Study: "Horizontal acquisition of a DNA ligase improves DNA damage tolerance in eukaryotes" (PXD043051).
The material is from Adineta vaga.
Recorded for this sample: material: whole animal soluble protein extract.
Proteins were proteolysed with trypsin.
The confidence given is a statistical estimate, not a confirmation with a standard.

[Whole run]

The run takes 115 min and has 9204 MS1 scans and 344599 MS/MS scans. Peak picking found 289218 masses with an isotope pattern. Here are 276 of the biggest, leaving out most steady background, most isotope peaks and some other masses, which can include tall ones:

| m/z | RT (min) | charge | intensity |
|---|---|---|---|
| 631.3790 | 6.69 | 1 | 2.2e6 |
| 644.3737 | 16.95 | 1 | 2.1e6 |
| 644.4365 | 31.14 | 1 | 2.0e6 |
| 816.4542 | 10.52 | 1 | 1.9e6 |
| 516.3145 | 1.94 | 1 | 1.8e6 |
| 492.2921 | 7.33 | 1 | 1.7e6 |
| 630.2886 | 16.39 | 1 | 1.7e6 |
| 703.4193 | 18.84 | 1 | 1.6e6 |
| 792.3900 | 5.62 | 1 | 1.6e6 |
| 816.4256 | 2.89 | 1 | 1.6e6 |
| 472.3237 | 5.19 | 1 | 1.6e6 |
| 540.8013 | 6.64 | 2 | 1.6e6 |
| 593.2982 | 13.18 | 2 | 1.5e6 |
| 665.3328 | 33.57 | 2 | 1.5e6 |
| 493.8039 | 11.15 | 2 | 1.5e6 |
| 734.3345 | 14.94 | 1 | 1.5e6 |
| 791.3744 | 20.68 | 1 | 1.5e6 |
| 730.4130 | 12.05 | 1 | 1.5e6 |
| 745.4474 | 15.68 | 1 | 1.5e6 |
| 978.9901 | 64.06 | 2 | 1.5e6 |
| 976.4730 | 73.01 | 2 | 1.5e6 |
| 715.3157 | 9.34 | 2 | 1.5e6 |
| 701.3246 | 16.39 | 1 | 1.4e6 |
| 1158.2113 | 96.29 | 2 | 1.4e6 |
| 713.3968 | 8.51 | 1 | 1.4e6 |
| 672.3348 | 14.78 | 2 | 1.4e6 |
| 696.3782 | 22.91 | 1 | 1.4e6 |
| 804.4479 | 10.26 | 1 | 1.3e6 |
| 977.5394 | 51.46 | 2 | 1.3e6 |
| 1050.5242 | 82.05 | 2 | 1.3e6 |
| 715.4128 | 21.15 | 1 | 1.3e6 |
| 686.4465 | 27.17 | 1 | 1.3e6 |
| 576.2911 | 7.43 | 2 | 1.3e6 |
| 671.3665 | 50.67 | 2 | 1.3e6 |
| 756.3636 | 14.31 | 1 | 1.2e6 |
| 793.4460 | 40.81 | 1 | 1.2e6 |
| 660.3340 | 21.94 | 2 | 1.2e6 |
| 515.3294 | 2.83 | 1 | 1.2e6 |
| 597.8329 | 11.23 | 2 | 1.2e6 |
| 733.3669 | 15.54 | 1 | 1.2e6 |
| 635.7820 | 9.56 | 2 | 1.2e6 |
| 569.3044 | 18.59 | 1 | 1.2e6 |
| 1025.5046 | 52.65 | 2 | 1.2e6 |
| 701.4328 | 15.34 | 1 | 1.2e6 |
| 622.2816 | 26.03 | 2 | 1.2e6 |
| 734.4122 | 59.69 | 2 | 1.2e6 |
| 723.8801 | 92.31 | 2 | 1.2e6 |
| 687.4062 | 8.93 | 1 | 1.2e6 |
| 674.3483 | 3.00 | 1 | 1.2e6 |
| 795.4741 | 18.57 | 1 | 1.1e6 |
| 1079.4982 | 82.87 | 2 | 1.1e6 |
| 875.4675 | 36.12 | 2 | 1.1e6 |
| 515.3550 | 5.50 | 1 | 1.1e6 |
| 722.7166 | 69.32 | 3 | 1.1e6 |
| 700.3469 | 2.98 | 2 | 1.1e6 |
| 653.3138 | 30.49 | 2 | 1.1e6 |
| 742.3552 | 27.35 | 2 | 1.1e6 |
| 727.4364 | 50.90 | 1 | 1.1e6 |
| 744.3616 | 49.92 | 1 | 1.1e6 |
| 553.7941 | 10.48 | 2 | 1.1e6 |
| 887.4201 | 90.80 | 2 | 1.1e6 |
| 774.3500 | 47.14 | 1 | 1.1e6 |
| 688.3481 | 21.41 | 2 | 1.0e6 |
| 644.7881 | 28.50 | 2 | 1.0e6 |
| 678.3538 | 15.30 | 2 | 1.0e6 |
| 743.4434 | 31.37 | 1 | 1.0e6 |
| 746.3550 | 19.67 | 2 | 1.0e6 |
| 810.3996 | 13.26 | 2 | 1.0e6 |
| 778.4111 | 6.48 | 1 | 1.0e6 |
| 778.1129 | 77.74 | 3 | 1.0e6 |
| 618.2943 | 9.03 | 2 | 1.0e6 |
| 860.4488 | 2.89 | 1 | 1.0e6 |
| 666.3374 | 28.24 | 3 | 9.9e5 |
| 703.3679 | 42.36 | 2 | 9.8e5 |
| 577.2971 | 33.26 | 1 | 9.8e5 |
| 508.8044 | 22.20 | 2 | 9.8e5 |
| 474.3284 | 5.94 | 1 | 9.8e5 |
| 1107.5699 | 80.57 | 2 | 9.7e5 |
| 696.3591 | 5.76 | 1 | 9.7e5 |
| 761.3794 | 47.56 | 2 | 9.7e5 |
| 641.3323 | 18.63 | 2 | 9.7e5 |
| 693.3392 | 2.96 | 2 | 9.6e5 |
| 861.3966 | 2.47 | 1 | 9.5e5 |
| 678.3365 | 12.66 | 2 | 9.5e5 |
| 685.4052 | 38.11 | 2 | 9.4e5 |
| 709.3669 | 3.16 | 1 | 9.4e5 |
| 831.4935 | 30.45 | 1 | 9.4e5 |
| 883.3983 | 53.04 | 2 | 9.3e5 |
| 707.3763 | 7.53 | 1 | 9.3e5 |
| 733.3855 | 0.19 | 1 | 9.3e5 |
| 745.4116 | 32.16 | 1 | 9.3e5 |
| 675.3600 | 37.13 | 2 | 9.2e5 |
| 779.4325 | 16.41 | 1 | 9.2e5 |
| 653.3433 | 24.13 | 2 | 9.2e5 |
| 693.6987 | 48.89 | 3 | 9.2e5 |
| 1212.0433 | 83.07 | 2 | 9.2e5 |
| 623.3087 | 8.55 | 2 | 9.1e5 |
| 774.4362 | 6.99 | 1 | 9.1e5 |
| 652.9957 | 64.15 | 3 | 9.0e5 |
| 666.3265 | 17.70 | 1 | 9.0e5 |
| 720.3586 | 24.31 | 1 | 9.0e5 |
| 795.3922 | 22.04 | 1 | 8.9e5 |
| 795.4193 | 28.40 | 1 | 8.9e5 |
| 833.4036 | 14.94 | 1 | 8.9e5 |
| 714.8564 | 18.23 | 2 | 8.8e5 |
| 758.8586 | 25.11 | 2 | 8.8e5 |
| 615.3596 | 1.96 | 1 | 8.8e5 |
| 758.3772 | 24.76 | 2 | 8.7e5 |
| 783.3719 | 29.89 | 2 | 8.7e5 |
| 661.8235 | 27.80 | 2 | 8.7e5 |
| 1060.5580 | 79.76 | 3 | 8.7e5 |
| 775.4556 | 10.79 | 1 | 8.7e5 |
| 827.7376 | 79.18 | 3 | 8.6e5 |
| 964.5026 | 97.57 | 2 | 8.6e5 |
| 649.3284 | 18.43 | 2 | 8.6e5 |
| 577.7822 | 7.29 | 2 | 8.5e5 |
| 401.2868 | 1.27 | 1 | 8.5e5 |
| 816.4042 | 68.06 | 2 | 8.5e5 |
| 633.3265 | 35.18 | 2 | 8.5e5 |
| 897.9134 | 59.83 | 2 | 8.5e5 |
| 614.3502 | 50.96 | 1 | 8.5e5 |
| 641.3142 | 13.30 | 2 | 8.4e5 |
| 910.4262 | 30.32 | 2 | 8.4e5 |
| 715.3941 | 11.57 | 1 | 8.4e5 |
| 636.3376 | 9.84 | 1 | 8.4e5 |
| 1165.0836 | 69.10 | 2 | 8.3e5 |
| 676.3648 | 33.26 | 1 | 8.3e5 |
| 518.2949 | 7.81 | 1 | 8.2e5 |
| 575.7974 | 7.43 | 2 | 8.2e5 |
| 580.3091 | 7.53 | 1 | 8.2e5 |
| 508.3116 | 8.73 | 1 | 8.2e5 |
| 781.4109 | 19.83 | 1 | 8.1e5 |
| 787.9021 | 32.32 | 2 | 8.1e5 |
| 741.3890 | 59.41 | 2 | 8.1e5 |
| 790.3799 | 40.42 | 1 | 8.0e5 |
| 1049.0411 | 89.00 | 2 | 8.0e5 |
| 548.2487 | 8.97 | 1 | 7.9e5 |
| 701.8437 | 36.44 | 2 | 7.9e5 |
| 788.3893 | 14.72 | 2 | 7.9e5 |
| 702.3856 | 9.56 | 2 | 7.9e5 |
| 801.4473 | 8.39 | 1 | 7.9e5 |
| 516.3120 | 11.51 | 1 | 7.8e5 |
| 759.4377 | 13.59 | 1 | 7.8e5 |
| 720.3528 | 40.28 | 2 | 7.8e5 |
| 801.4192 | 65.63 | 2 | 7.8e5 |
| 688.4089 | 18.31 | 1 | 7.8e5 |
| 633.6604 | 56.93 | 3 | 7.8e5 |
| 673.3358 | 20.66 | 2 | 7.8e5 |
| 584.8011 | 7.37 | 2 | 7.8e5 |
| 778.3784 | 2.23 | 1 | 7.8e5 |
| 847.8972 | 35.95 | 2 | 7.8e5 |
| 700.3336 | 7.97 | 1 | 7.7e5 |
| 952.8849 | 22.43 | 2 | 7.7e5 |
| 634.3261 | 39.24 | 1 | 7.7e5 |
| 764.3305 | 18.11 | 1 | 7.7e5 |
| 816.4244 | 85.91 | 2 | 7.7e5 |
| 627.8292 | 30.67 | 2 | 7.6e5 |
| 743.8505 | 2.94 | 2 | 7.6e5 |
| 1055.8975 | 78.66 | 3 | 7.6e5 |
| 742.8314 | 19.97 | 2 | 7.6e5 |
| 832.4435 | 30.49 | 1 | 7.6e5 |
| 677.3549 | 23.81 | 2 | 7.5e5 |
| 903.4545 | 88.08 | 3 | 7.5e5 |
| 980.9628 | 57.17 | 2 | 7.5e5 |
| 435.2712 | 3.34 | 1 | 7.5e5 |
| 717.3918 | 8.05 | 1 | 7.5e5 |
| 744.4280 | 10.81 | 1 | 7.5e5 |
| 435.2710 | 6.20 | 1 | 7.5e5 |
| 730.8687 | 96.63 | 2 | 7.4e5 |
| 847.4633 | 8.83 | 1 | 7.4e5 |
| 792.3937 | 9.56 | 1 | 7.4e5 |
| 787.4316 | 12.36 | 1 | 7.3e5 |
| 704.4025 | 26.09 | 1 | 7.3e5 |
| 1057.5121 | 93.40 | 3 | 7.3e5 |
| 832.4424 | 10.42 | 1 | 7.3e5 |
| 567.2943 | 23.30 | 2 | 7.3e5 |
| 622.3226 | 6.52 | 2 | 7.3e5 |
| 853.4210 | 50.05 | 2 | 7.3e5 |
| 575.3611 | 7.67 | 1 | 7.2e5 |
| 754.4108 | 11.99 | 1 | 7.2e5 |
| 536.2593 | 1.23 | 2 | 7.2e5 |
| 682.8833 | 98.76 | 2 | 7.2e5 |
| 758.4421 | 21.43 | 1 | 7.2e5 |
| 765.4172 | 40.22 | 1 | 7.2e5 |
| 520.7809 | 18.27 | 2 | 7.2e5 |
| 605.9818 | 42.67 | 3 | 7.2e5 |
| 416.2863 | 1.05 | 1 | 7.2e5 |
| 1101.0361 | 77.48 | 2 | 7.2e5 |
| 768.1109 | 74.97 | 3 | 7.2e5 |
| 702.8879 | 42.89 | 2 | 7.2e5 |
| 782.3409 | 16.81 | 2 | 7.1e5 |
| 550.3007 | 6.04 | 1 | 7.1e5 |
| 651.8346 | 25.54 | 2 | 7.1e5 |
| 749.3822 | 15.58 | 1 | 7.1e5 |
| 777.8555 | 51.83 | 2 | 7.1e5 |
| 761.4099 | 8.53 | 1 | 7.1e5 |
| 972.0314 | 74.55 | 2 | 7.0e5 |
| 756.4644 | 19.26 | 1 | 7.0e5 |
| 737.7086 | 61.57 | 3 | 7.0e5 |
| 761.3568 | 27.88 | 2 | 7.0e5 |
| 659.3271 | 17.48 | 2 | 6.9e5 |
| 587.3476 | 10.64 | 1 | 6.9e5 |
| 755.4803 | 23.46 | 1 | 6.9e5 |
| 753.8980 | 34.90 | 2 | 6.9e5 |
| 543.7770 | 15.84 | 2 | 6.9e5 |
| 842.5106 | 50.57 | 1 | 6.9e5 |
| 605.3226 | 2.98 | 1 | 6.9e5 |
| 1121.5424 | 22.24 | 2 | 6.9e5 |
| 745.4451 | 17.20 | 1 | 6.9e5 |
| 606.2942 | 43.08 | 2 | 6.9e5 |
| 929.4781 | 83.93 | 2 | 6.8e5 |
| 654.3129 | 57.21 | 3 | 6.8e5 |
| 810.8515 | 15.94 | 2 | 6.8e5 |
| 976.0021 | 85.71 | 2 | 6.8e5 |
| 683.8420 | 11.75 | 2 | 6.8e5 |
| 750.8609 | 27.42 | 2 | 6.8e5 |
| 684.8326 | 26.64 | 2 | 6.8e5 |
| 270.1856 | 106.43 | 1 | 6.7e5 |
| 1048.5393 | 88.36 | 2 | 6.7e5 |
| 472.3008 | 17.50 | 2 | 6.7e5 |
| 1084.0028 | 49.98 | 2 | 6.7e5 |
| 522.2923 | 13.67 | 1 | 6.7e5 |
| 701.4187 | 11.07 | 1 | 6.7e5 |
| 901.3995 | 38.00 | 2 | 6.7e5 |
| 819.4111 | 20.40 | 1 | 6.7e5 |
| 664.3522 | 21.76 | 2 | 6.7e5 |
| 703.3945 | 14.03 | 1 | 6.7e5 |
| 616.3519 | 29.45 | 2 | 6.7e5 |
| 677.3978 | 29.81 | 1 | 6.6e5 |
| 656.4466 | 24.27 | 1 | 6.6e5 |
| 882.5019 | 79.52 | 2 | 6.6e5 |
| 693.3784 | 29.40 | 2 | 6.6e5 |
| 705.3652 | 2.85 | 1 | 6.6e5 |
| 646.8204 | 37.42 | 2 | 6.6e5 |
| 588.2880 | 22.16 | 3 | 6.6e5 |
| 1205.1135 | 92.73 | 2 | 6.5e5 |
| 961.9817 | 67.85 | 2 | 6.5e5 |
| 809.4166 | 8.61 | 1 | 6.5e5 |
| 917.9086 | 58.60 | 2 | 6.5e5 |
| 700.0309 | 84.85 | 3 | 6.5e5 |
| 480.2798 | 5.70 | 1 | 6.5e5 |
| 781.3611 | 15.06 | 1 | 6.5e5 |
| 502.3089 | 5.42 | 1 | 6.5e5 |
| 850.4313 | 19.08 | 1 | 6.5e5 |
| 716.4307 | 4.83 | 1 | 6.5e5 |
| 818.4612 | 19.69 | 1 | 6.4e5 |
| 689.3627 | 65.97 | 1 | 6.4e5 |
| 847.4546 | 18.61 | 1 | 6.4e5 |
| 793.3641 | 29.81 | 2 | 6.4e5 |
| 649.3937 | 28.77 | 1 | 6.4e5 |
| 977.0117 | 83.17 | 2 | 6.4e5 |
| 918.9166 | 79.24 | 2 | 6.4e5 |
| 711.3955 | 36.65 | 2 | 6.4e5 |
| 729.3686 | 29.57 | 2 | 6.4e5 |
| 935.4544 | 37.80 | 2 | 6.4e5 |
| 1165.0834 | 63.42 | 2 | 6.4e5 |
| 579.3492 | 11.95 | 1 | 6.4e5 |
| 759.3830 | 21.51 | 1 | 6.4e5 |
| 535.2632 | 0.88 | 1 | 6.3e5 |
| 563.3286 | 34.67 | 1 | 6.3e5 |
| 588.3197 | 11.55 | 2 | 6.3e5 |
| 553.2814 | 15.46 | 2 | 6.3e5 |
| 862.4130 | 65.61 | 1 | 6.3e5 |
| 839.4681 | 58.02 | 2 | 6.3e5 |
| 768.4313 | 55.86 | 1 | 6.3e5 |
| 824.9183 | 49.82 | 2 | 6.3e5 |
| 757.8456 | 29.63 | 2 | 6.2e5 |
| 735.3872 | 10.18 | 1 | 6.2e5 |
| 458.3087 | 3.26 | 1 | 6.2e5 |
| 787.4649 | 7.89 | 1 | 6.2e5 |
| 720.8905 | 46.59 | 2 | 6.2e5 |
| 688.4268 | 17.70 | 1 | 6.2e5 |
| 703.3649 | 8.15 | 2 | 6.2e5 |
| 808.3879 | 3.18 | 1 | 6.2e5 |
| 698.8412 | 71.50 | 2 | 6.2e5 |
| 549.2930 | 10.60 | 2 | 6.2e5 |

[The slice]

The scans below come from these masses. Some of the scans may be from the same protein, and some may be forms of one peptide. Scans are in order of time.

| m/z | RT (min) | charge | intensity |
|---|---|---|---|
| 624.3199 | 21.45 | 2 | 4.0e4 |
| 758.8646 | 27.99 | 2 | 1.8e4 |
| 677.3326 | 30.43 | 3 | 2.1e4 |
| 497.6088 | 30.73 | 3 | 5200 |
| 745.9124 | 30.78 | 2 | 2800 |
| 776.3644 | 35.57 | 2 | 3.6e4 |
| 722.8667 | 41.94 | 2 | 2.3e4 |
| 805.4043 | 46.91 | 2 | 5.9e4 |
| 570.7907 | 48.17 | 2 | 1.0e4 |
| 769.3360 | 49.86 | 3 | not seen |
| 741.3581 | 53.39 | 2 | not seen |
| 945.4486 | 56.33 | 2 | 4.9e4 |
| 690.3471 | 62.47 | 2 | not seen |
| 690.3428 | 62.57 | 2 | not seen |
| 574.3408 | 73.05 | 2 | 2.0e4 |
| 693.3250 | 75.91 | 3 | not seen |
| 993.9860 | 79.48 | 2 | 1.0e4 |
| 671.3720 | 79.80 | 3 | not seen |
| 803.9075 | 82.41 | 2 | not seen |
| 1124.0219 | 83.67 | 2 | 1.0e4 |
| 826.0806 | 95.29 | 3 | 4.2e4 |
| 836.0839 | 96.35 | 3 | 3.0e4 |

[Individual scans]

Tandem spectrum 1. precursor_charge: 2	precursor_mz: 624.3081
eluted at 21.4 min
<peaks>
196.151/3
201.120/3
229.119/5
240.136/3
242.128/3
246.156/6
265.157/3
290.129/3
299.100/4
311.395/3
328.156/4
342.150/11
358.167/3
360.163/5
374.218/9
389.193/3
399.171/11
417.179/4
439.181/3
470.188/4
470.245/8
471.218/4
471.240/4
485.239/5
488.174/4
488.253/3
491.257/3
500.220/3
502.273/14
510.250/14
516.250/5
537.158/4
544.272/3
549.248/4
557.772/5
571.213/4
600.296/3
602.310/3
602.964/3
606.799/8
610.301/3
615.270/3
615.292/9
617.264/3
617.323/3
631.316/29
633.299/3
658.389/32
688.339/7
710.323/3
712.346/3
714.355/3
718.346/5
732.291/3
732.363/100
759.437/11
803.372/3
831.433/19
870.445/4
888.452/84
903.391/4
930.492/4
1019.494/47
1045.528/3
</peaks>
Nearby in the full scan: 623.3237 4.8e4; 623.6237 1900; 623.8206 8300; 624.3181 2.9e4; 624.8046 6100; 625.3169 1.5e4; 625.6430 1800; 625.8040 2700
Peptide call: EVMGVSE(+14.02)QQAR
Confidence: doubtful
Close rivals: nothing close
Matched peaks: b2 at 229.119; y2 at 246.156; b3-H2O at 342.150; b3 at 360.163; y3 at 374.218; b4-H2O at 399.171; b4 at 417.179; int E(+14.02)QQA at 471.218; a5 at 488.253; y4 at 502.273; y9++ at 510.250; b5 at 516.250; y6-H2O at 714.355; y6 at 732.363; y7 at 831.433; y8-H2O at 870.445; y8 at 888.452; y9 at 1019.494

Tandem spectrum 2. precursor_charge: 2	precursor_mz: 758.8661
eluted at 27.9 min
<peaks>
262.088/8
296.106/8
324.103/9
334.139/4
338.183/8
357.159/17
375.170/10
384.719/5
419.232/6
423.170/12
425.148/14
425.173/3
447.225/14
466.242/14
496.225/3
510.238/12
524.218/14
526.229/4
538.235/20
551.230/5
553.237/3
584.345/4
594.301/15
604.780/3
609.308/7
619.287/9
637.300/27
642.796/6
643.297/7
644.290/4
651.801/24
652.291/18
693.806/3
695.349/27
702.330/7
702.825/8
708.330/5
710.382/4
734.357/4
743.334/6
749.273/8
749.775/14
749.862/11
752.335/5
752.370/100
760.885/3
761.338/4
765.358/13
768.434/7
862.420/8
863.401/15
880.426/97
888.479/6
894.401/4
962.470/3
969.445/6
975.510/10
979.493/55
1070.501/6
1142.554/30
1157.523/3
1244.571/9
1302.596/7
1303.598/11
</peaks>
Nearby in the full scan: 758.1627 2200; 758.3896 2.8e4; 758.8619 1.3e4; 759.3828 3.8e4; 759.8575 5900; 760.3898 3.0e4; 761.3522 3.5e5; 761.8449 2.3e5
Peptide call: LTC(+57.02)YVQGTQQYR
Confidence: confident
Close rivals: nothing close
Matched peaks: int TC(+57.02) at 262.088; int C(+57.02)Y-CO at 296.106; int C(+57.02)Y at 324.103; y2 at 338.183; b3-H2O at 357.159; b3 at 375.170; int C(+57.02)YV at 423.170; int TC(+57.02)Y at 425.148; y3 at 466.242; a4 at 510.238; int TC(+57.02)YV at 524.218; b4 at 538.235; int C(+57.02)YVQ at 551.230; y4 at 594.301; a5 at 609.308; b5-H2O at 619.287; b5 at 637.300; y10-H2O++ at 642.796; y10-H2O++ M+1 at 643.297; y10++ at 651.801; y11-NH3++ at 693.806; y5 at 695.349; y11++ at 702.330; y6-H2O at 734.357; p-H2O++ at 749.862; y6 at 752.370; b6 at 765.358; y7-H2O at 862.420; y7-NH3 at 863.401; y7 at 880.426; y8-NH3 at 962.470; y8 at 979.493; y9 at 1142.554; y10 at 1302.596; y10 M+1 at 1303.598

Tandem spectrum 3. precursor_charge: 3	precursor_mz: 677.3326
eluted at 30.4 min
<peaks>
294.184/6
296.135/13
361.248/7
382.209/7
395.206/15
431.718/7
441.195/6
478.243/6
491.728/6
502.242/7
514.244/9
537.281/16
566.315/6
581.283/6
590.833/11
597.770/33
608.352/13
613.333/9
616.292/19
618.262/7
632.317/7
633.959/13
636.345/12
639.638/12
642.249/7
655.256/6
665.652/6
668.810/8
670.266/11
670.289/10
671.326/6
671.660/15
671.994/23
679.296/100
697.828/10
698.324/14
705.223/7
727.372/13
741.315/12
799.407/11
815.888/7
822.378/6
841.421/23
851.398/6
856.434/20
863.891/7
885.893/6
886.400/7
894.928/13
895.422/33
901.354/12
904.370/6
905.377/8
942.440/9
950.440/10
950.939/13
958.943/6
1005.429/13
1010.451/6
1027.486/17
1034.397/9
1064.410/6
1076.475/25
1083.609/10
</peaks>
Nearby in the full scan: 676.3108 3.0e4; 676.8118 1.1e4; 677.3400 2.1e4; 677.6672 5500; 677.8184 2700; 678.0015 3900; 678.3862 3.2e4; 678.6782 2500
Peptide call: LQSAHVYGFGENNHDTLK
Confidence: confident
Close rivals: nothing close
Matched peaks: int SAH at 296.135; y3 at 361.248; b4-H2O at 382.209; int SAHV at 395.206; y9++ at 514.244; b5 at 537.281; a6 at 608.352; y5 at 613.333; y11++ at 616.292; b6 at 636.345; y17+++ at 639.638; p-H2O+++ at 671.326; p-NH3+++ at 671.660; p-NH3+++ M+1 at 671.994; y12++ at 697.828; y12++ M+1 at 698.324; y6 at 727.372; b7 at 799.407; y14++ at 815.888; y7 at 841.421; y15++ at 851.398; b8 at 856.434; b16++ at 885.893; y16-NH3++ at 886.400; y16++ at 894.928; b17++ at 942.440; y17-NH3++ at 950.440; y17-NH3++ M+1 at 950.939; y17++ at 958.943; y9-NH3 at 1010.451; y9 at 1027.486

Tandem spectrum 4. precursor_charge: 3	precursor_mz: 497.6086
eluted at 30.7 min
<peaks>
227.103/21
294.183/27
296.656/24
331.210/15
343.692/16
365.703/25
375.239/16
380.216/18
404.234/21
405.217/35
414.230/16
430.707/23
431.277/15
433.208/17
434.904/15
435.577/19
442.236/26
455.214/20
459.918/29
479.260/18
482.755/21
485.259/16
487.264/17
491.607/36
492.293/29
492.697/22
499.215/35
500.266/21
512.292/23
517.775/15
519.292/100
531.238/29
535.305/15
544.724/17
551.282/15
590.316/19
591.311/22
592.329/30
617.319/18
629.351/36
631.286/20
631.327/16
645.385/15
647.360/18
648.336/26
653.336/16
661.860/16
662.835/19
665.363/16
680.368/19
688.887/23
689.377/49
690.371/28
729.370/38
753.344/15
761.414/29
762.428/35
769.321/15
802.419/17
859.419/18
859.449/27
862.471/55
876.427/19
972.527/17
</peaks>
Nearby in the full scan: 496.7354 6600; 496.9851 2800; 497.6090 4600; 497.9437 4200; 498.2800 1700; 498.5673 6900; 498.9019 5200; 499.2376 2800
Peptide call: IGHALHTLEPQFK
Confidence: confident
Close rivals: nothing close
Matched peaks: y2 at 294.183; b7++ at 365.703; y3-NH3 at 405.217; p-H2O+++ at 491.607; b5 at 492.293; y8++ at 500.266; y4 at 519.292; b11-H2O++ at 590.316; y10++ at 592.329; b6 at 629.351; y5 at 648.336; y12-H2O++ at 680.368; y6 at 761.414; y7 at 862.471; b9 at 972.527

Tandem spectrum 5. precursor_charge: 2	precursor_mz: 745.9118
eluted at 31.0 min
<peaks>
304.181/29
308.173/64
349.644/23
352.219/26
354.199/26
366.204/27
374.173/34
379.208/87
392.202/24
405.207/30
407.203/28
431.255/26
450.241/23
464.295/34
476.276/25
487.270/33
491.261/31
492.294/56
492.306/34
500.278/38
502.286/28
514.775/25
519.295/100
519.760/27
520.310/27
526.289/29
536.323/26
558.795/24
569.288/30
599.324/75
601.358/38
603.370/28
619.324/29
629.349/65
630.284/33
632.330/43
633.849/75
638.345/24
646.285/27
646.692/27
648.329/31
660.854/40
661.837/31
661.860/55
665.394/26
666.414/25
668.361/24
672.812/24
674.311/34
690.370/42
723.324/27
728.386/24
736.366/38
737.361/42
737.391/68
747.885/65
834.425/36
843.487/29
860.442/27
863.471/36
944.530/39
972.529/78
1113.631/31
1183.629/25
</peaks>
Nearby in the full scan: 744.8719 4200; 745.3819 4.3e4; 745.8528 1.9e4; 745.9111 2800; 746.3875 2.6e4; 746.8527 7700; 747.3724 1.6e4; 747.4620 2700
Same neutral mass as scan 4, in a different charge state and at about the same time. Recurring here: scan 4's b5, b6, b9, y4 and y5.
Peptide call: IGHALHTLEPQFK
Confidence: confident
Close rivals: nothing close
Matched peaks: b3 at 308.173; b4 at 379.208; y3-NH3 at 405.207; a5 at 464.295; y8-H2O++ at 491.261; b5 at 492.294; y4 at 519.295; b10-H2O++ at 526.289; b11++ at 599.324; a6 at 601.358; b6 at 629.349; y5 at 648.329; y11++ at 660.854; p-NH3++ at 737.391; b8 at 843.487; a9 at 944.530; b9 at 972.529

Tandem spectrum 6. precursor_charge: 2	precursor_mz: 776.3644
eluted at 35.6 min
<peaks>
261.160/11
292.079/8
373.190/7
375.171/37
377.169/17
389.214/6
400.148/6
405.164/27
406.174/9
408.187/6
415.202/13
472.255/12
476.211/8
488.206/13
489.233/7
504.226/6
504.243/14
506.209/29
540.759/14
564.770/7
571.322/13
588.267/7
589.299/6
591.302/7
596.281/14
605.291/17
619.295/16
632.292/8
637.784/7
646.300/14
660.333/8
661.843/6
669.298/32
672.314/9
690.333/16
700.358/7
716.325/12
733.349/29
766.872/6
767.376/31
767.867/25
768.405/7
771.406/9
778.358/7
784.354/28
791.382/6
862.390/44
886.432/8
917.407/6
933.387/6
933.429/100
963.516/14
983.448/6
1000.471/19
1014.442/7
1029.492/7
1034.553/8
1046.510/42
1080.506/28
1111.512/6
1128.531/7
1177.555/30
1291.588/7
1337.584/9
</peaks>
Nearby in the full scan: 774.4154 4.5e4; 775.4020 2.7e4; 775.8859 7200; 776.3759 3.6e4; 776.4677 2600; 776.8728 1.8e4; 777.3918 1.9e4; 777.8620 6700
Peptide call: TLC(+57.02)MIAEQTDGQGK
Confidence: confident
Close rivals: nothing close
Matched peaks: int C(+57.02)M at 292.079; b3 at 375.171; y4 at 389.214; int LC(+57.02)M at 405.164; b4-H2O at 488.206; y5 at 504.243; b4 at 506.209; y6-NH3 at 588.267; a5 at 591.302; y6 at 605.291; b5 at 619.295; y12++ at 669.298; b6 at 690.333; y7-NH3 at 716.325; y7 at 733.349; y8 at 862.390; y9 at 933.429; y10-NH3 at 1029.492; y10 at 1046.510; y11 at 1177.555; y12 at 1337.584

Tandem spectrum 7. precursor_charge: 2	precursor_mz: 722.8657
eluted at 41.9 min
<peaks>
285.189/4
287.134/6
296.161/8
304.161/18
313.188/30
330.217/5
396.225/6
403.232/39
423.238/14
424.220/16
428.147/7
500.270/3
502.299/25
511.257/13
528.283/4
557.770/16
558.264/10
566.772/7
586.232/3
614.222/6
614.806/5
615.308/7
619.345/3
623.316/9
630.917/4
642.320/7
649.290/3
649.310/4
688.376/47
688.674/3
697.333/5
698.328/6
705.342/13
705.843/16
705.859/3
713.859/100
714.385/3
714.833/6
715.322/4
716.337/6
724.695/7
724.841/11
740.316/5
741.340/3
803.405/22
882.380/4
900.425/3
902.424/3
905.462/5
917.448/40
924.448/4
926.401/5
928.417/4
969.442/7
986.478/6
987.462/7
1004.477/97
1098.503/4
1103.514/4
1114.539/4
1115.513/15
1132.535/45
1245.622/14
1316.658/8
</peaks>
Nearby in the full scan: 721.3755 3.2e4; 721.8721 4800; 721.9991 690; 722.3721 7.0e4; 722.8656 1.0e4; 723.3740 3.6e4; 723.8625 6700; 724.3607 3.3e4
Peptide call: QALQSNDWVVER
Confidence: confident
Close rivals: nothing close
Matched peaks: a3 at 285.189; y2-NH3 at 287.134; b3-NH3 at 296.161; y2 at 304.161; b3 at 313.188; y3 at 403.232; b4-H2O at 423.238; b4-NH3 at 424.220; y4 at 502.299; b5-NH3 at 511.257; b5 at 528.283; y9-H2O++ at 557.770; y9-NH3++ at 558.264; y9++ at 566.772; y10-NH3++ at 614.806; y10-NH3++ M+1 at 615.308; y10++ at 623.316; b6 at 642.320; y5 at 688.376; p-H2O++ at 713.859; b7-NH3 at 740.316; y6 at 803.405; y7-NH3 at 900.425; y7 at 917.448; b8-NH3 at 926.401; y8-H2O at 986.478; y8-NH3 at 987.462; y8 at 1004.477; y9-H2O at 1114.539; y9-NH3 at 1115.513; y9 at 1132.535; y10 at 1245.622; y11 at 1316.658

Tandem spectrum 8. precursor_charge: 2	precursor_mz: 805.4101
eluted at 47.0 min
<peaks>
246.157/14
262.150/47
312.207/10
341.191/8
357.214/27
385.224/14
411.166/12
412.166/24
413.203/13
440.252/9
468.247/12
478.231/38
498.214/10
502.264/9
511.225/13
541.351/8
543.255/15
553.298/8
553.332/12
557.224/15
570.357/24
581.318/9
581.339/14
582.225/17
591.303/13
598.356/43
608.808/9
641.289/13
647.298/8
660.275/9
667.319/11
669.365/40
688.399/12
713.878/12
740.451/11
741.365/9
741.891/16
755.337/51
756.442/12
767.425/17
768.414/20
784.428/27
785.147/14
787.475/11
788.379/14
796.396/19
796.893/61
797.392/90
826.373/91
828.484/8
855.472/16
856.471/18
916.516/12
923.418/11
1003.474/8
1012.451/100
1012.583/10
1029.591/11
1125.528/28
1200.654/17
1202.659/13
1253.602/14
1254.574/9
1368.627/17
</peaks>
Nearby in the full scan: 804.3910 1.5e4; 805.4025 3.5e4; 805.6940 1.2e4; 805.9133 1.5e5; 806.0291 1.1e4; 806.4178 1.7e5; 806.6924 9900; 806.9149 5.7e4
Peptide call: KIDQLWANYTDSR
Confidence: confident
Close rivals: nothing close
Matched peaks: y2 at 262.150; b3 at 357.214; b4-NH3 at 468.247; y4 at 478.231; y8-NH3++ at 498.214; int DQLW at 543.255; b5-NH3 at 581.339; b5 at 598.356; b10-NH3++ at 608.808; y5 at 641.289; y12++ at 741.365; y6 at 755.337; a6 at 756.442; b6 at 784.428; p-H2O++ at 796.396; p-NH3++ at 796.893; p-NH3++ M+1 at 797.392; y7 at 826.373; b7 at 855.472; y8 at 1012.451; y9 at 1125.528; y10 at 1253.602; y11 at 1368.627

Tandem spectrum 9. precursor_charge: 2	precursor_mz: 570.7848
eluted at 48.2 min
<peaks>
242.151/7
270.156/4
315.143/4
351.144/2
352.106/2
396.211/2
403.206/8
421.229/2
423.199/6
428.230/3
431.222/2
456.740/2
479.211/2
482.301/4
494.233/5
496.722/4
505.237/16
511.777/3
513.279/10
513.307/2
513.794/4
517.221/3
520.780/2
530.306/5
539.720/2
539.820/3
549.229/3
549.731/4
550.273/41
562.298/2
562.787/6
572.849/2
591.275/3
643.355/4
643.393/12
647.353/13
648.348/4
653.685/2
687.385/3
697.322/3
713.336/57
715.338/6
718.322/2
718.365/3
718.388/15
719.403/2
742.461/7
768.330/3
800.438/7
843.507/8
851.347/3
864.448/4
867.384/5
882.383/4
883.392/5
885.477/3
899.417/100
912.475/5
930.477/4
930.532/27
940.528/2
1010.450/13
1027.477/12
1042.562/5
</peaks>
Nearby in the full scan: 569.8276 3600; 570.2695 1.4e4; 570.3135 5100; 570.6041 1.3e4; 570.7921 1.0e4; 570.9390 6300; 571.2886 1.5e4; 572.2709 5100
Peptide call: IQWYFNNR
Confidence: confident
Close rivals: nothing close
Matched peaks: b2 at 242.151; int QW at 315.143; y3 at 403.206; b3 at 428.230; y4 at 550.273; y5 at 713.336; y6-NH3 at 882.383; y6 at 899.417; y7-NH3 at 1010.450; y7 at 1027.477

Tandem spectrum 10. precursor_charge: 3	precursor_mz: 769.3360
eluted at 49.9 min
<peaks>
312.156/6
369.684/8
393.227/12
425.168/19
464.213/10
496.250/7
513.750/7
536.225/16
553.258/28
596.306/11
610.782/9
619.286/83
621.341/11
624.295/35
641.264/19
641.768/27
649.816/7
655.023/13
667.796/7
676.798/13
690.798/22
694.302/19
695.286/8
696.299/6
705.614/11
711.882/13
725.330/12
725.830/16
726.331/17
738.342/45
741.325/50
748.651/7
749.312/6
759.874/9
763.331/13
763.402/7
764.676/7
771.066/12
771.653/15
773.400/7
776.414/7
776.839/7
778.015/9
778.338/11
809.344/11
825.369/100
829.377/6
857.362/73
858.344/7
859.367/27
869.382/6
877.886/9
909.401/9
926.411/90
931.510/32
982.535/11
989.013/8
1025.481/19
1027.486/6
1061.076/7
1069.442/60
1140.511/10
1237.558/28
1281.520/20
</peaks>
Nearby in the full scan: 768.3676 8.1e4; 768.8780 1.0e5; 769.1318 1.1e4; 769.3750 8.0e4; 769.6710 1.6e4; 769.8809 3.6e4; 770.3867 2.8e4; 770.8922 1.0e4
Peptide call: none found

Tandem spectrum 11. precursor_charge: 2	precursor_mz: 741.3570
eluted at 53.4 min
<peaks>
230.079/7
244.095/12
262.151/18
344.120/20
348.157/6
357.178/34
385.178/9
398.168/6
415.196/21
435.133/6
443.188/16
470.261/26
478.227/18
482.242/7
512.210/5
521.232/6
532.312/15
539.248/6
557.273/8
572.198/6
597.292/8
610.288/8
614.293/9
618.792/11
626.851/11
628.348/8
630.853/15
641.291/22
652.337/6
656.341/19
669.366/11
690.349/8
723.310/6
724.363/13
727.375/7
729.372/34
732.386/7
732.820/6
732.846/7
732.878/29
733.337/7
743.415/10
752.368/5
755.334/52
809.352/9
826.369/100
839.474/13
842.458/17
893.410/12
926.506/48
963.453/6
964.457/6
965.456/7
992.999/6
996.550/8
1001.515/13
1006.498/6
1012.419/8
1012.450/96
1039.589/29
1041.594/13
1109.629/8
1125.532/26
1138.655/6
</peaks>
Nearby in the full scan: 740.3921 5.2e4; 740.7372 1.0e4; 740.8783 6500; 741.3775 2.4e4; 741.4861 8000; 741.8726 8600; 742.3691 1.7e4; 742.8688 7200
Compared with scan 8, this peptide measures about 128.11 Da lighter. The peaks in common include that scan's y2, y4, y5, y6, y7, y8 and y9. Shifted by that mass: scan 8's b5 to 470.261 (b4 here), b7 to 727.375 (b6 here).
Peptide call: IDQLWANYTDSR
Confidence: confident
Close rivals: nothing close
Matched peaks: int DQ at 244.095; y2 at 262.151; b3 at 357.178; b4 at 470.261; y4 at 478.227; y10-NH3++ at 618.792; a5 at 628.348; y5 at 641.291; b5 at 656.341; b6 at 727.375; p-NH3++ at 732.846; y6 at 755.334; y7 at 826.369; y8 at 1012.450; y9 at 1125.532

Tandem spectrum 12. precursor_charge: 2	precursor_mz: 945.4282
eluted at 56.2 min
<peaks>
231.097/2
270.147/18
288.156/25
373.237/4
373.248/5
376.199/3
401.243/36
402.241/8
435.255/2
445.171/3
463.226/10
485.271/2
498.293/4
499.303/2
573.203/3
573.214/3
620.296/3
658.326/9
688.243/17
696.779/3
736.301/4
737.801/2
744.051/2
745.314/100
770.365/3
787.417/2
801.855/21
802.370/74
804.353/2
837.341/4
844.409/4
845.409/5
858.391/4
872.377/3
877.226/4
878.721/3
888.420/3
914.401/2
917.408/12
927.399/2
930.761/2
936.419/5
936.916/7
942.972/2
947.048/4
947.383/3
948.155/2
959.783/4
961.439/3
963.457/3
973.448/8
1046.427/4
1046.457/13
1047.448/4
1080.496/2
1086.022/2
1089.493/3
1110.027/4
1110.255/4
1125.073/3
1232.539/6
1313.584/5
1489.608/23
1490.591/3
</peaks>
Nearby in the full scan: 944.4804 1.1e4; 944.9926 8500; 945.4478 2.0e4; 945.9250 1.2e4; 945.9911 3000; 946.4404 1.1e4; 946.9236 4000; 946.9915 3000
Peptide call: SSILPC(+57.02)WEDPQNSSGGR
Confidence: confident
Close rivals: nothing close
Matched peaks: b3-H2O at 270.147; b3 at 288.156; a4 at 373.248; y4 at 376.199; b4 at 401.243; y5 at 463.226; b5 at 498.293; int PC(+57.02)WE at 573.214; b6 at 658.326; int PC(+57.02)WED at 688.243; y12++ at 696.779; y13-H2O++ at 736.301; y13++ at 745.314; y14++ at 801.855; y8 at 802.370; b7 at 844.409; y15++ at 858.391; y9 at 917.408; p-H2O++ at 936.419; p-NH3++ at 936.916; b8 at 973.448; y10 at 1046.457; y11 at 1232.539; b11 at 1313.584; y13 at 1489.608

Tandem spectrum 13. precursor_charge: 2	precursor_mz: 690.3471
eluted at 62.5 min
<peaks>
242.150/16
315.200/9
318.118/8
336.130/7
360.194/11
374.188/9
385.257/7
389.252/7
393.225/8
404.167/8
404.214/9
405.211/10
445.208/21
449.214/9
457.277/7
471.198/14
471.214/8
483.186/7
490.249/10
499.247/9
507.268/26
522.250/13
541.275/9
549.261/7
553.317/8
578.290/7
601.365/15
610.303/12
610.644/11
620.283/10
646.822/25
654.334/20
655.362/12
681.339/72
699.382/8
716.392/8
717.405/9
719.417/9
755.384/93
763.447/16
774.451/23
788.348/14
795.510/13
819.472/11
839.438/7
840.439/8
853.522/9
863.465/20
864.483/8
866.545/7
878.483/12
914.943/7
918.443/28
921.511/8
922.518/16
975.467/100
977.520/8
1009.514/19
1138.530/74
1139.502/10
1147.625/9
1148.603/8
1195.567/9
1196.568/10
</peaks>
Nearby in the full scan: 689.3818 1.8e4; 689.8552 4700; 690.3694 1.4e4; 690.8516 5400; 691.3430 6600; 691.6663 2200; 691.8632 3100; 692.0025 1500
Peptide call: QLYGYTFNFAR
Confidence: confident
Close rivals: nothing close
Matched peaks: b2 at 242.150; y3 at 393.225; b3 at 405.211; b4-NH3 at 445.208; y4 at 507.268; y5 at 654.334; p-H2O++ at 681.339; y6 at 755.384; y7 at 918.443; y8 at 975.467; y9 at 1138.530

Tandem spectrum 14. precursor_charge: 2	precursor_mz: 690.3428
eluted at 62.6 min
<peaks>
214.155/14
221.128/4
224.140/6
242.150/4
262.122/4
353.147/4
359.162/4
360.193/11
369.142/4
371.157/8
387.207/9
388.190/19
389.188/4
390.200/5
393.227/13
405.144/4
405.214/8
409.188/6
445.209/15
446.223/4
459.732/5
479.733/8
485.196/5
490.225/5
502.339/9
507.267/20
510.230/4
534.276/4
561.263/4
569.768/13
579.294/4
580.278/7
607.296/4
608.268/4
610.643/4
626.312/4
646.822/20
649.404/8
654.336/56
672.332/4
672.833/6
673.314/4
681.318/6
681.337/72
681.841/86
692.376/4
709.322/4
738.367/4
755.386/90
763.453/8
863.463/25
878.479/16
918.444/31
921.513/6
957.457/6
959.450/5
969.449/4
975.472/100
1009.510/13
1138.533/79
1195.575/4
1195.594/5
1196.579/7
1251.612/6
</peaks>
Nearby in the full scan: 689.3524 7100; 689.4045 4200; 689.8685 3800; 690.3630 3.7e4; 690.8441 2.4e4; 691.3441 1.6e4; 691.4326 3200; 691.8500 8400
The same precursor as scan 13 and at about the same time. Recurring here: that scan's b3, y3, y4, y5, y6, y7, y8 and y9.
Peptide call: QLYGYTFNFAR
Confidence: confident
Close rivals: nothing close
Matched peaks: a2 at 214.155; b2-H2O at 224.140; b2 at 242.150; b3-H2O at 387.207; b3-NH3 at 388.190; y3 at 393.227; b3 at 405.214; int FNF at 409.188; b4-NH3 at 445.209; y7++ at 459.732; y8-NH3++ at 479.733; y4 at 507.267; y9-NH3++ at 561.263; y9++ at 569.768; b5-H2O at 607.296; b5-NH3 at 608.268; y10++ at 626.312; y5 at 654.336; p-H2O++ at 681.337; p-H2O++ M+1 at 681.841; b6-NH3 at 709.322; y6-NH3 at 738.367; y6 at 755.386; y7 at 918.444; y8-H2O at 957.457; b8-H2O at 969.449; y8 at 975.472; y9 at 1138.533; y10 at 1251.612

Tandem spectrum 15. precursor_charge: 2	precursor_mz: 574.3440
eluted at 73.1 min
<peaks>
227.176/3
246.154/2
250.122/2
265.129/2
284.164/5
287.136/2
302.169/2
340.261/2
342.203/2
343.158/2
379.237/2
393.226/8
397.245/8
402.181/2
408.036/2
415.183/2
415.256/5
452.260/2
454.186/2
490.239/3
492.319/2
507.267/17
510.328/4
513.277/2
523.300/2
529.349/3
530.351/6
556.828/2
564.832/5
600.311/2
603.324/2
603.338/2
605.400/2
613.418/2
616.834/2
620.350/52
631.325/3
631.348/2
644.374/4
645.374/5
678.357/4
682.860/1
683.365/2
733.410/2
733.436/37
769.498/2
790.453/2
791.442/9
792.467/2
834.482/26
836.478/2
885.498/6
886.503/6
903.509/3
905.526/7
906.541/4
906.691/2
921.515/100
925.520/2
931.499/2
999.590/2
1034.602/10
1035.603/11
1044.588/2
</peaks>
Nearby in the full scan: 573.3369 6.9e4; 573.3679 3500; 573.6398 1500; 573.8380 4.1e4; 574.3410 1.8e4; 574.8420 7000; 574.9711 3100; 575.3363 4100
Peptide call: LISTLINFAR
Confidence: tentative
Close rivals: LLSTLINFAR (tentative)
Matched peaks, assuming the first: b2 at 227.176; y2 at 246.154; y5-NH3++ at 302.169; y3 at 393.226; b4-H2O at 397.245; b4 at 415.256; y8-H2O++ at 452.260; y4-NH3 at 490.239; y4 at 507.267; b5-H2O at 510.328; y5-NH3 at 603.324; y5 at 620.350; y6 at 733.436; y7 at 834.482; b8-NH3 at 885.498; b8-NH3 M+1 at 886.503; y8-H2O at 903.509; y8 at 921.515; y9 at 1034.602; y9 M+1 at 1035.603

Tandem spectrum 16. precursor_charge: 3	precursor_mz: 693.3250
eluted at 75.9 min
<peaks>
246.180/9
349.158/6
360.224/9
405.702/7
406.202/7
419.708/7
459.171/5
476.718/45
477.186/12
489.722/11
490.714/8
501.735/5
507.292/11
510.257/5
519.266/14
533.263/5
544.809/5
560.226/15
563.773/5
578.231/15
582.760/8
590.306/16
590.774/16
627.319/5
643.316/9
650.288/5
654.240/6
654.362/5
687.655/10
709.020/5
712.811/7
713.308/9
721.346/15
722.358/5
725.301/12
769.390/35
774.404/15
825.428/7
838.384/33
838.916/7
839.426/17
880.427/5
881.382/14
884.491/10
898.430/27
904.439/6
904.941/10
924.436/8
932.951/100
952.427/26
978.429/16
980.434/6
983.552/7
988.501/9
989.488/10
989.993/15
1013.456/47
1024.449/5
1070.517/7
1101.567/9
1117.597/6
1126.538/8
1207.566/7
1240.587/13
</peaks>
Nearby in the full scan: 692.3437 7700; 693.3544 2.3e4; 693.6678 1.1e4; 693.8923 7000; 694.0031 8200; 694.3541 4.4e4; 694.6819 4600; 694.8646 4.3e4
Peptide call: DH(+57.02)GHTFLSIDEDFFNVK
Confidence: doubtful
Close rivals: DHGH(+57.02)TFLSIDEDFFNVK (doubtful); D(+57.02)HGHTFLSIDEDFFNVK (doubtful)
Matched peaks, assuming the first: y2 at 246.180; y3 at 360.224; b8++ at 476.718; y4 at 507.292; b9++ at 533.263; y9++ at 563.773; b10++ at 590.774; y5 at 654.362; p-NH3+++ at 687.655; b12++ at 712.811; b12++ M+1 at 713.308; y6 at 769.390; y7-H2O at 880.427; y7 at 898.430; a8 at 924.436; b8 at 952.427; y8 at 1013.456; y9 at 1126.538

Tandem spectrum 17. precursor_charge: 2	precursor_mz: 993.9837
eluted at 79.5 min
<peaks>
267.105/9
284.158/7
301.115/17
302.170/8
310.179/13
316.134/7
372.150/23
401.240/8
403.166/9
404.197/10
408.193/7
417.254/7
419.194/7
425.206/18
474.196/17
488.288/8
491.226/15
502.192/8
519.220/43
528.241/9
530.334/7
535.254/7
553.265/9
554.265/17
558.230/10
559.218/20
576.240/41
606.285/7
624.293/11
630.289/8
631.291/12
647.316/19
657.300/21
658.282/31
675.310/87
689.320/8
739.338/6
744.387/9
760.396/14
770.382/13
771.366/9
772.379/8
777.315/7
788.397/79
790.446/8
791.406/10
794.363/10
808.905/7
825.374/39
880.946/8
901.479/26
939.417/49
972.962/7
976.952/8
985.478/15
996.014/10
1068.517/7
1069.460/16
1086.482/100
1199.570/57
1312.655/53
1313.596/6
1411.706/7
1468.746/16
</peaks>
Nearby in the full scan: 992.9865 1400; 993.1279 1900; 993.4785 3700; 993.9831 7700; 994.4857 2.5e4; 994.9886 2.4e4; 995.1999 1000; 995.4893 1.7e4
Peptide call: DGQAFGVIFLNSNAQDYK
Confidence: leaning
Close rivals: nothing close
Matched peaks: b3 at 301.115; y2 at 310.179; b4 at 372.150; y3 at 425.206; int IFLN at 488.288; a5 at 491.226; b5-NH3 at 502.192; b5 at 519.220; y4-H2O at 535.254; y4 at 553.265; b6-H2O at 558.230; b6-NH3 at 559.218; b6 at 576.240; y5-H2O at 606.285; y5 at 624.293; a7 at 647.316; b7-H2O at 657.300; b7-NH3 at 658.282; b7 at 675.310; a8 at 760.396; b8-H2O at 770.382; b8-NH3 at 771.366; b8 at 788.397; y7 at 825.374; y8 at 939.417; p-NH3++ at 985.478; y10 at 1199.570; y11 at 1312.655; y12 at 1411.706; y13 at 1468.746

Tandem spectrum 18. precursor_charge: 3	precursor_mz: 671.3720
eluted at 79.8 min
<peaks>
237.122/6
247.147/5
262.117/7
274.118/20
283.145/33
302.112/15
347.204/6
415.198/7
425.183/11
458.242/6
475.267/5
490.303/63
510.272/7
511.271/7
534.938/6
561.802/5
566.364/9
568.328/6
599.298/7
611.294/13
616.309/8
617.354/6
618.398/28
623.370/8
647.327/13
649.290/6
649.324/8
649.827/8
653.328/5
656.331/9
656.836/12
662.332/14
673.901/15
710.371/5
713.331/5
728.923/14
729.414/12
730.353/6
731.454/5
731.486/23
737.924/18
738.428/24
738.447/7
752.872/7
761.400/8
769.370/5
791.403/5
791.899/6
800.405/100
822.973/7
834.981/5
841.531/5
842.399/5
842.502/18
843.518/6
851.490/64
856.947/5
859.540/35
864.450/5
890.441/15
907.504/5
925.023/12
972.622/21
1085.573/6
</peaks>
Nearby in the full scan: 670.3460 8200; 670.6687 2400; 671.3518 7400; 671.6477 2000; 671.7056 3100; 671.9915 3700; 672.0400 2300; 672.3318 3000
Peptide call: YFGGIQTC(+57.02)LLQLKPVFK
Confidence: confident
Close rivals: nothing close
Matched peaks: int FGG at 262.117; a2 at 283.145; b4 at 425.183; y4 at 490.303; y5 at 618.398; y10++ at 623.370; b6-NH3 at 649.290; y11++ at 673.901; y12-H2O++ at 728.923; y12-NH3++ at 729.414; y6 at 731.486; y12++ at 737.924; y12++ M+1 at 738.428; y14++ at 822.973; y7-NH3 at 842.502; y15++ at 851.490; y7 at 859.540; y16++ at 925.023; y8 at 972.622

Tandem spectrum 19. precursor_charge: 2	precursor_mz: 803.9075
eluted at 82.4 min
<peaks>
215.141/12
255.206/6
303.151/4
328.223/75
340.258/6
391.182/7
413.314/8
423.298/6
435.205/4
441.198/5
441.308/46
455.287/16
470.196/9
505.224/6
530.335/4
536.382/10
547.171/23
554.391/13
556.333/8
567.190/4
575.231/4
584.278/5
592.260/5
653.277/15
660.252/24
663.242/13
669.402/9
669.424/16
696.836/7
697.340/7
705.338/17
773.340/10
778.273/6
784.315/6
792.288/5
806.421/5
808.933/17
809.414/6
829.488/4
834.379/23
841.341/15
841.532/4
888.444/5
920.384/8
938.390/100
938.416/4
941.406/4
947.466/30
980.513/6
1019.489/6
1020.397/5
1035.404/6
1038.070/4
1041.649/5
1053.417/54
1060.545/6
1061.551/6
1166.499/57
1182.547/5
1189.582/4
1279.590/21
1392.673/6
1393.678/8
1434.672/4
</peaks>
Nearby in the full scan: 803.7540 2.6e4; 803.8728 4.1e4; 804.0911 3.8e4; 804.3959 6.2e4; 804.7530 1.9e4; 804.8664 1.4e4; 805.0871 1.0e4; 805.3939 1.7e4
Peptide call: TIIILDPGMFDDQ(+0.98)K
Confidence: fairly confident
Close rivals: nothing close
Matched peaks: b2 at 215.141; b3 at 328.223; int III at 340.258; y3 at 391.182; a4 at 413.314; b4-H2O at 423.298; b4 at 441.308; int IILD at 455.287; b5-H2O at 536.382; b5 at 554.391; y5 at 653.277; int PGMFDD at 663.242; b6 at 669.424; y12++ at 696.836; y12++ M+1 at 697.340; y6 at 784.315; y7 at 841.341; y8-H2O at 920.384; y8 at 938.390; y9-H2O at 1035.404; y9 at 1053.417; y10 at 1166.499; y11 at 1279.590; y12 at 1392.673; y12 M+1 at 1393.678

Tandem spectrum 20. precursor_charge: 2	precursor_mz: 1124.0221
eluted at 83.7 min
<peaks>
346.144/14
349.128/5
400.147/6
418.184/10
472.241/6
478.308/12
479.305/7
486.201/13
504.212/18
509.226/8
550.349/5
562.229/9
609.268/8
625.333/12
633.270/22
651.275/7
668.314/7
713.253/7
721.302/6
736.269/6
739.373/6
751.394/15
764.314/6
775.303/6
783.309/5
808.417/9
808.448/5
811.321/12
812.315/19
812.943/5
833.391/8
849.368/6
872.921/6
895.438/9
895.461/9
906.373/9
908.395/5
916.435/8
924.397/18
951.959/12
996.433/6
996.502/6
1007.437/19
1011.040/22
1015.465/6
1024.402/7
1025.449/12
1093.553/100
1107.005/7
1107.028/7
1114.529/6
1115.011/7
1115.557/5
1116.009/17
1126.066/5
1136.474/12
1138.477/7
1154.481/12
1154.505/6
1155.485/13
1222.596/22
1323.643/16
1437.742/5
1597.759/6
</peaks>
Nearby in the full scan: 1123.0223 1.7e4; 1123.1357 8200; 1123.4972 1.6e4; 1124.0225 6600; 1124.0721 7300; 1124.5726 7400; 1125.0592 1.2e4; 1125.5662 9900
Peptide call: DMIGSFC(+57.02)LTEPTSGSDAFALK
Confidence: confident
Close rivals: nothing close
Matched peaks: y4 at 478.308; b5-H2O at 486.201; b5 at 504.212; b6-H2O at 633.270; b6 at 651.275; y7 at 751.394; y8 at 808.417; b7 at 811.321; y9 at 895.461; b8-H2O at 906.373; b8 at 924.397; y10 at 996.502; b9-H2O at 1007.437; b9 at 1025.449; y11 at 1093.553; p-H2O++ at 1115.011; b10-H2O at 1136.474; b10 at 1154.481; b10 M+1 at 1155.485; y12 at 1222.596; y13 at 1323.643

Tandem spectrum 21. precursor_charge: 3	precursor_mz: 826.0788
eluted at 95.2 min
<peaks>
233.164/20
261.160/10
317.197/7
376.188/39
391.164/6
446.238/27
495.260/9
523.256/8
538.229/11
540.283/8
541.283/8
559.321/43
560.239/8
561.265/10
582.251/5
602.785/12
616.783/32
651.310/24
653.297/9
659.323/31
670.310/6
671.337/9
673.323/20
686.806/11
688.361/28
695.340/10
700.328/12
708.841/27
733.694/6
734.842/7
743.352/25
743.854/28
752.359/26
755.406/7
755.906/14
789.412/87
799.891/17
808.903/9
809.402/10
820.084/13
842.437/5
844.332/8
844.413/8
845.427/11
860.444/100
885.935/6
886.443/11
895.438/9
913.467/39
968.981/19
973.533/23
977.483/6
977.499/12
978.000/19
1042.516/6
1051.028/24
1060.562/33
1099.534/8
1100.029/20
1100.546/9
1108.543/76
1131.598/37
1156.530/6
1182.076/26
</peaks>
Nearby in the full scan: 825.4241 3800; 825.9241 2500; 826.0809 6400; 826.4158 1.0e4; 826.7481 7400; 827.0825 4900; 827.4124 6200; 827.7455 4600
Peptide call: IFDFQGMQHQIASLATEIEAAR
Confidence: confident
Close rivals: nothing close
Matched peaks: a2 at 233.164; b2 at 261.160; y3 at 317.197; b3 at 376.188; int DFQ at 391.164; y4 at 446.238; a4 at 495.260; b4 at 523.256; int FDFQ at 538.229; y5 at 559.321; b10++ at 616.783; b5 at 651.310; y6-NH3 at 671.337; b11++ at 673.323; y6 at 688.361; b12-NH3++ at 700.328; b12++ at 708.841; b13-H2O++ at 743.352; b13-NH3++ at 743.854; b13++ at 752.359; y14++ at 755.406; y7 at 789.412; b14-H2O++ at 799.891; b14++ at 808.903; b14++ M+1 at 809.402; p-H2O+++ at 820.084; y8-H2O at 842.437; b15++ at 844.413; y8 at 860.444; b16-H2O++ at 885.935; b16-H2O++ M+1 at 886.443; y17++ at 913.467; y18-NH3++ at 968.981; y9 at 973.533; y18++ at 977.499; y18++ M+1 at 978.000; y19-NH3++ at 1042.516; y19++ at 1051.028; y10 at 1060.562; y20-H2O++ at 1099.534; y20-NH3++ at 1100.029; y20++ at 1108.543; y11 at 1131.598; y21++ at 1182.076

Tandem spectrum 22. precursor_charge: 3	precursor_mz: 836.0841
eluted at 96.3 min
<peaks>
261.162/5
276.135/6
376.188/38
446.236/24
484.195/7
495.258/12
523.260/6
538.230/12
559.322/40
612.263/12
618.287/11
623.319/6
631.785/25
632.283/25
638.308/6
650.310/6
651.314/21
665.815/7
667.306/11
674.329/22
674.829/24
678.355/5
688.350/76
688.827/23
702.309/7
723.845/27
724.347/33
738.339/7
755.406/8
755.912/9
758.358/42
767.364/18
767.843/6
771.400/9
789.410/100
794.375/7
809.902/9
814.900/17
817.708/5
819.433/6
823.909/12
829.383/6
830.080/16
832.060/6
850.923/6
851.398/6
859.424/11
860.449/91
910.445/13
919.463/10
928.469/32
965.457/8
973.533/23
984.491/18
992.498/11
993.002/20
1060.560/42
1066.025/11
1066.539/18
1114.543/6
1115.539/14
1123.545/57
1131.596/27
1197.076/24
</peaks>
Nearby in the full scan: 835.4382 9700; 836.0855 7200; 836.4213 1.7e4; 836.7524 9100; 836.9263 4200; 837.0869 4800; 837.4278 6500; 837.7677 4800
Peptide call: no peptide assigned

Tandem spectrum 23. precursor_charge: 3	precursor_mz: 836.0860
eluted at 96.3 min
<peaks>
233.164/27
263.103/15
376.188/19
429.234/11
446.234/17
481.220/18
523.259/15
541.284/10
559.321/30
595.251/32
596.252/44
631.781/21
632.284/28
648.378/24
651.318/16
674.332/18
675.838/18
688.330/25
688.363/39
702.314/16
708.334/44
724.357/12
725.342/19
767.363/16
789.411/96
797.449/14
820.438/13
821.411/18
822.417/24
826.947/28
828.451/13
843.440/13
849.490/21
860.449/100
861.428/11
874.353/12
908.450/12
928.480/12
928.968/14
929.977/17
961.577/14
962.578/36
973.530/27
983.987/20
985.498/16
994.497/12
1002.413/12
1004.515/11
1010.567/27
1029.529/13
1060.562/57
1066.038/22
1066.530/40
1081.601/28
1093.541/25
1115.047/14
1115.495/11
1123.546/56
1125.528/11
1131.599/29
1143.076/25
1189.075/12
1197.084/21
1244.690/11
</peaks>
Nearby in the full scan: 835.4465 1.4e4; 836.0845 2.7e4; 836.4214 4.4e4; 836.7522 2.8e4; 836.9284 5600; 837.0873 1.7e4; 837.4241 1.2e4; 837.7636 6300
Peptide call: no reliable match

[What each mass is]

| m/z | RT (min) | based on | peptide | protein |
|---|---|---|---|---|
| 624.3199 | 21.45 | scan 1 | EVMGVSE(+14.02)QQAR (only a guess) | Defective in cullin neddylation protein (A0A813XLF4), if the peptide is right |
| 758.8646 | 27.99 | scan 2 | LTC(+57.02)YVQGTQQYR | Ig-like domain-containing protein (A0A815XFC8) |
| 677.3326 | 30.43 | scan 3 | LQSAHVYGFGENNHDTLK | Maltase (A0A814Y7V7) |
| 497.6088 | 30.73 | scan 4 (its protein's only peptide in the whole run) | IGHALHTLEPQFK | Phytanoyl-CoA dioxygenase (A0A816ETJ1) (rests on one peptide) |
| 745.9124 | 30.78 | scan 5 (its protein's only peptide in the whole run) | IGHALHTLEPQFK | Phytanoyl-CoA dioxygenase (A0A816ETJ1) (rests on one peptide) |
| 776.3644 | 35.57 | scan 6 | TLC(+57.02)MIAEQTDGQGK | Maltase (A0A814Y7V7) |
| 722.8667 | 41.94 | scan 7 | QALQSNDWVVER | Defective in cullin neddylation protein (A0A813XLF4) |
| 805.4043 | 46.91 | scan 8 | KIDQLWANYTDSR | Defective in cullin neddylation protein (A0A813XLF4) |
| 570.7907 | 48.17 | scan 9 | IQWYFNNR | Ig-like domain-containing protein (A0A815XFC8) |
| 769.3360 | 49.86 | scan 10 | unlabelled | - |
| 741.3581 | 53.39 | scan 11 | IDQLWANYTDSR | Defective in cullin neddylation protein (A0A813XLF4) |
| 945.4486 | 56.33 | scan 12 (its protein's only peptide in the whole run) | SSILPC(+57.02)WEDPQNSSGGR | EIF-4F 25 kDa subunit (A0A814KTI3) (rests on one peptide) |
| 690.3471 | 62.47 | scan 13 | QLYGYTFNFAR | Defective in cullin neddylation protein (A0A813XLF4) |
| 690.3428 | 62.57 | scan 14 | QLYGYTFNFAR | Defective in cullin neddylation protein (A0A813XLF4) |
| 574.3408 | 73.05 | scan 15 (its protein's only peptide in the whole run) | LISTLINFAR (I or L uncertain) | N-acetyltransferase domain-containing protein (A0A818KR46) (rests on one peptide) |
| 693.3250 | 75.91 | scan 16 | DH(+57.02)GHTFLSIDEDFFNVK (only a guess) | TLDc domain-containing protein (A0A814ZCY9), if the peptide is right |
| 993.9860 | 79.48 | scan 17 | DGQAFGVIFLNSNAQDYK (uncertain) | - |
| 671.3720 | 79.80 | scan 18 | YFGGIQTC(+57.02)LLQLKPVFK | TLDc domain-containing protein (A0A814ZCY9) |
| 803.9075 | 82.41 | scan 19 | TIIILDPGMFDDQ(+0.98)K | Maltase (A0A814Y7V7) |
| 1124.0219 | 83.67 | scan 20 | DMIGSFC(+57.02)LTEPTSGSDAFALK | Short/branched chain specific acyl-CoA dehydrogenase, mitochondrial (A0A815KU36) |
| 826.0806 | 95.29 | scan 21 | IFDFQGMQHQIASLATEIEAAR | Short/branched chain specific acyl-CoA dehydrogenase, mitochondrial (A0A815KU36) |
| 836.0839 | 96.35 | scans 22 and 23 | unlabelled | - |

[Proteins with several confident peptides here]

- Scans 2 and 9: 2 peptides of Ig-like domain-containing protein (XAT740_LOCUS43313, A0A815XFC8, Adineta ricciae). These scans cover residues 256-263 and 559-570 of its 637 residues.
- Scans 3, 6 and 19: 3 peptides of Maltase (XAT740_LOCUS24947, A0A814Y7V7, Adineta ricciae). These scans cover residues 209-226, 405-418 and 1490-1503 of its 1881 residues.
- Scans 7, 8, 11, 13 and 14: 4 peptides of Defective in cullin neddylation protein (EDS130_LOCUS8636, A0A813XLF4, Adineta ricciae). These scans cover residues 32-43, 84-96 and 177-187 of its 288 residues. Scan 1 may belong here too.
- Scans 20 and 21: 2 peptides of Short/branched chain specific acyl-CoA dehydrogenase, mitochondrial (QVE165_LOCUS36408, A0A815KU36, Adineta steineri). These scans cover residues 153-173 and 310-331 of its 416 residues.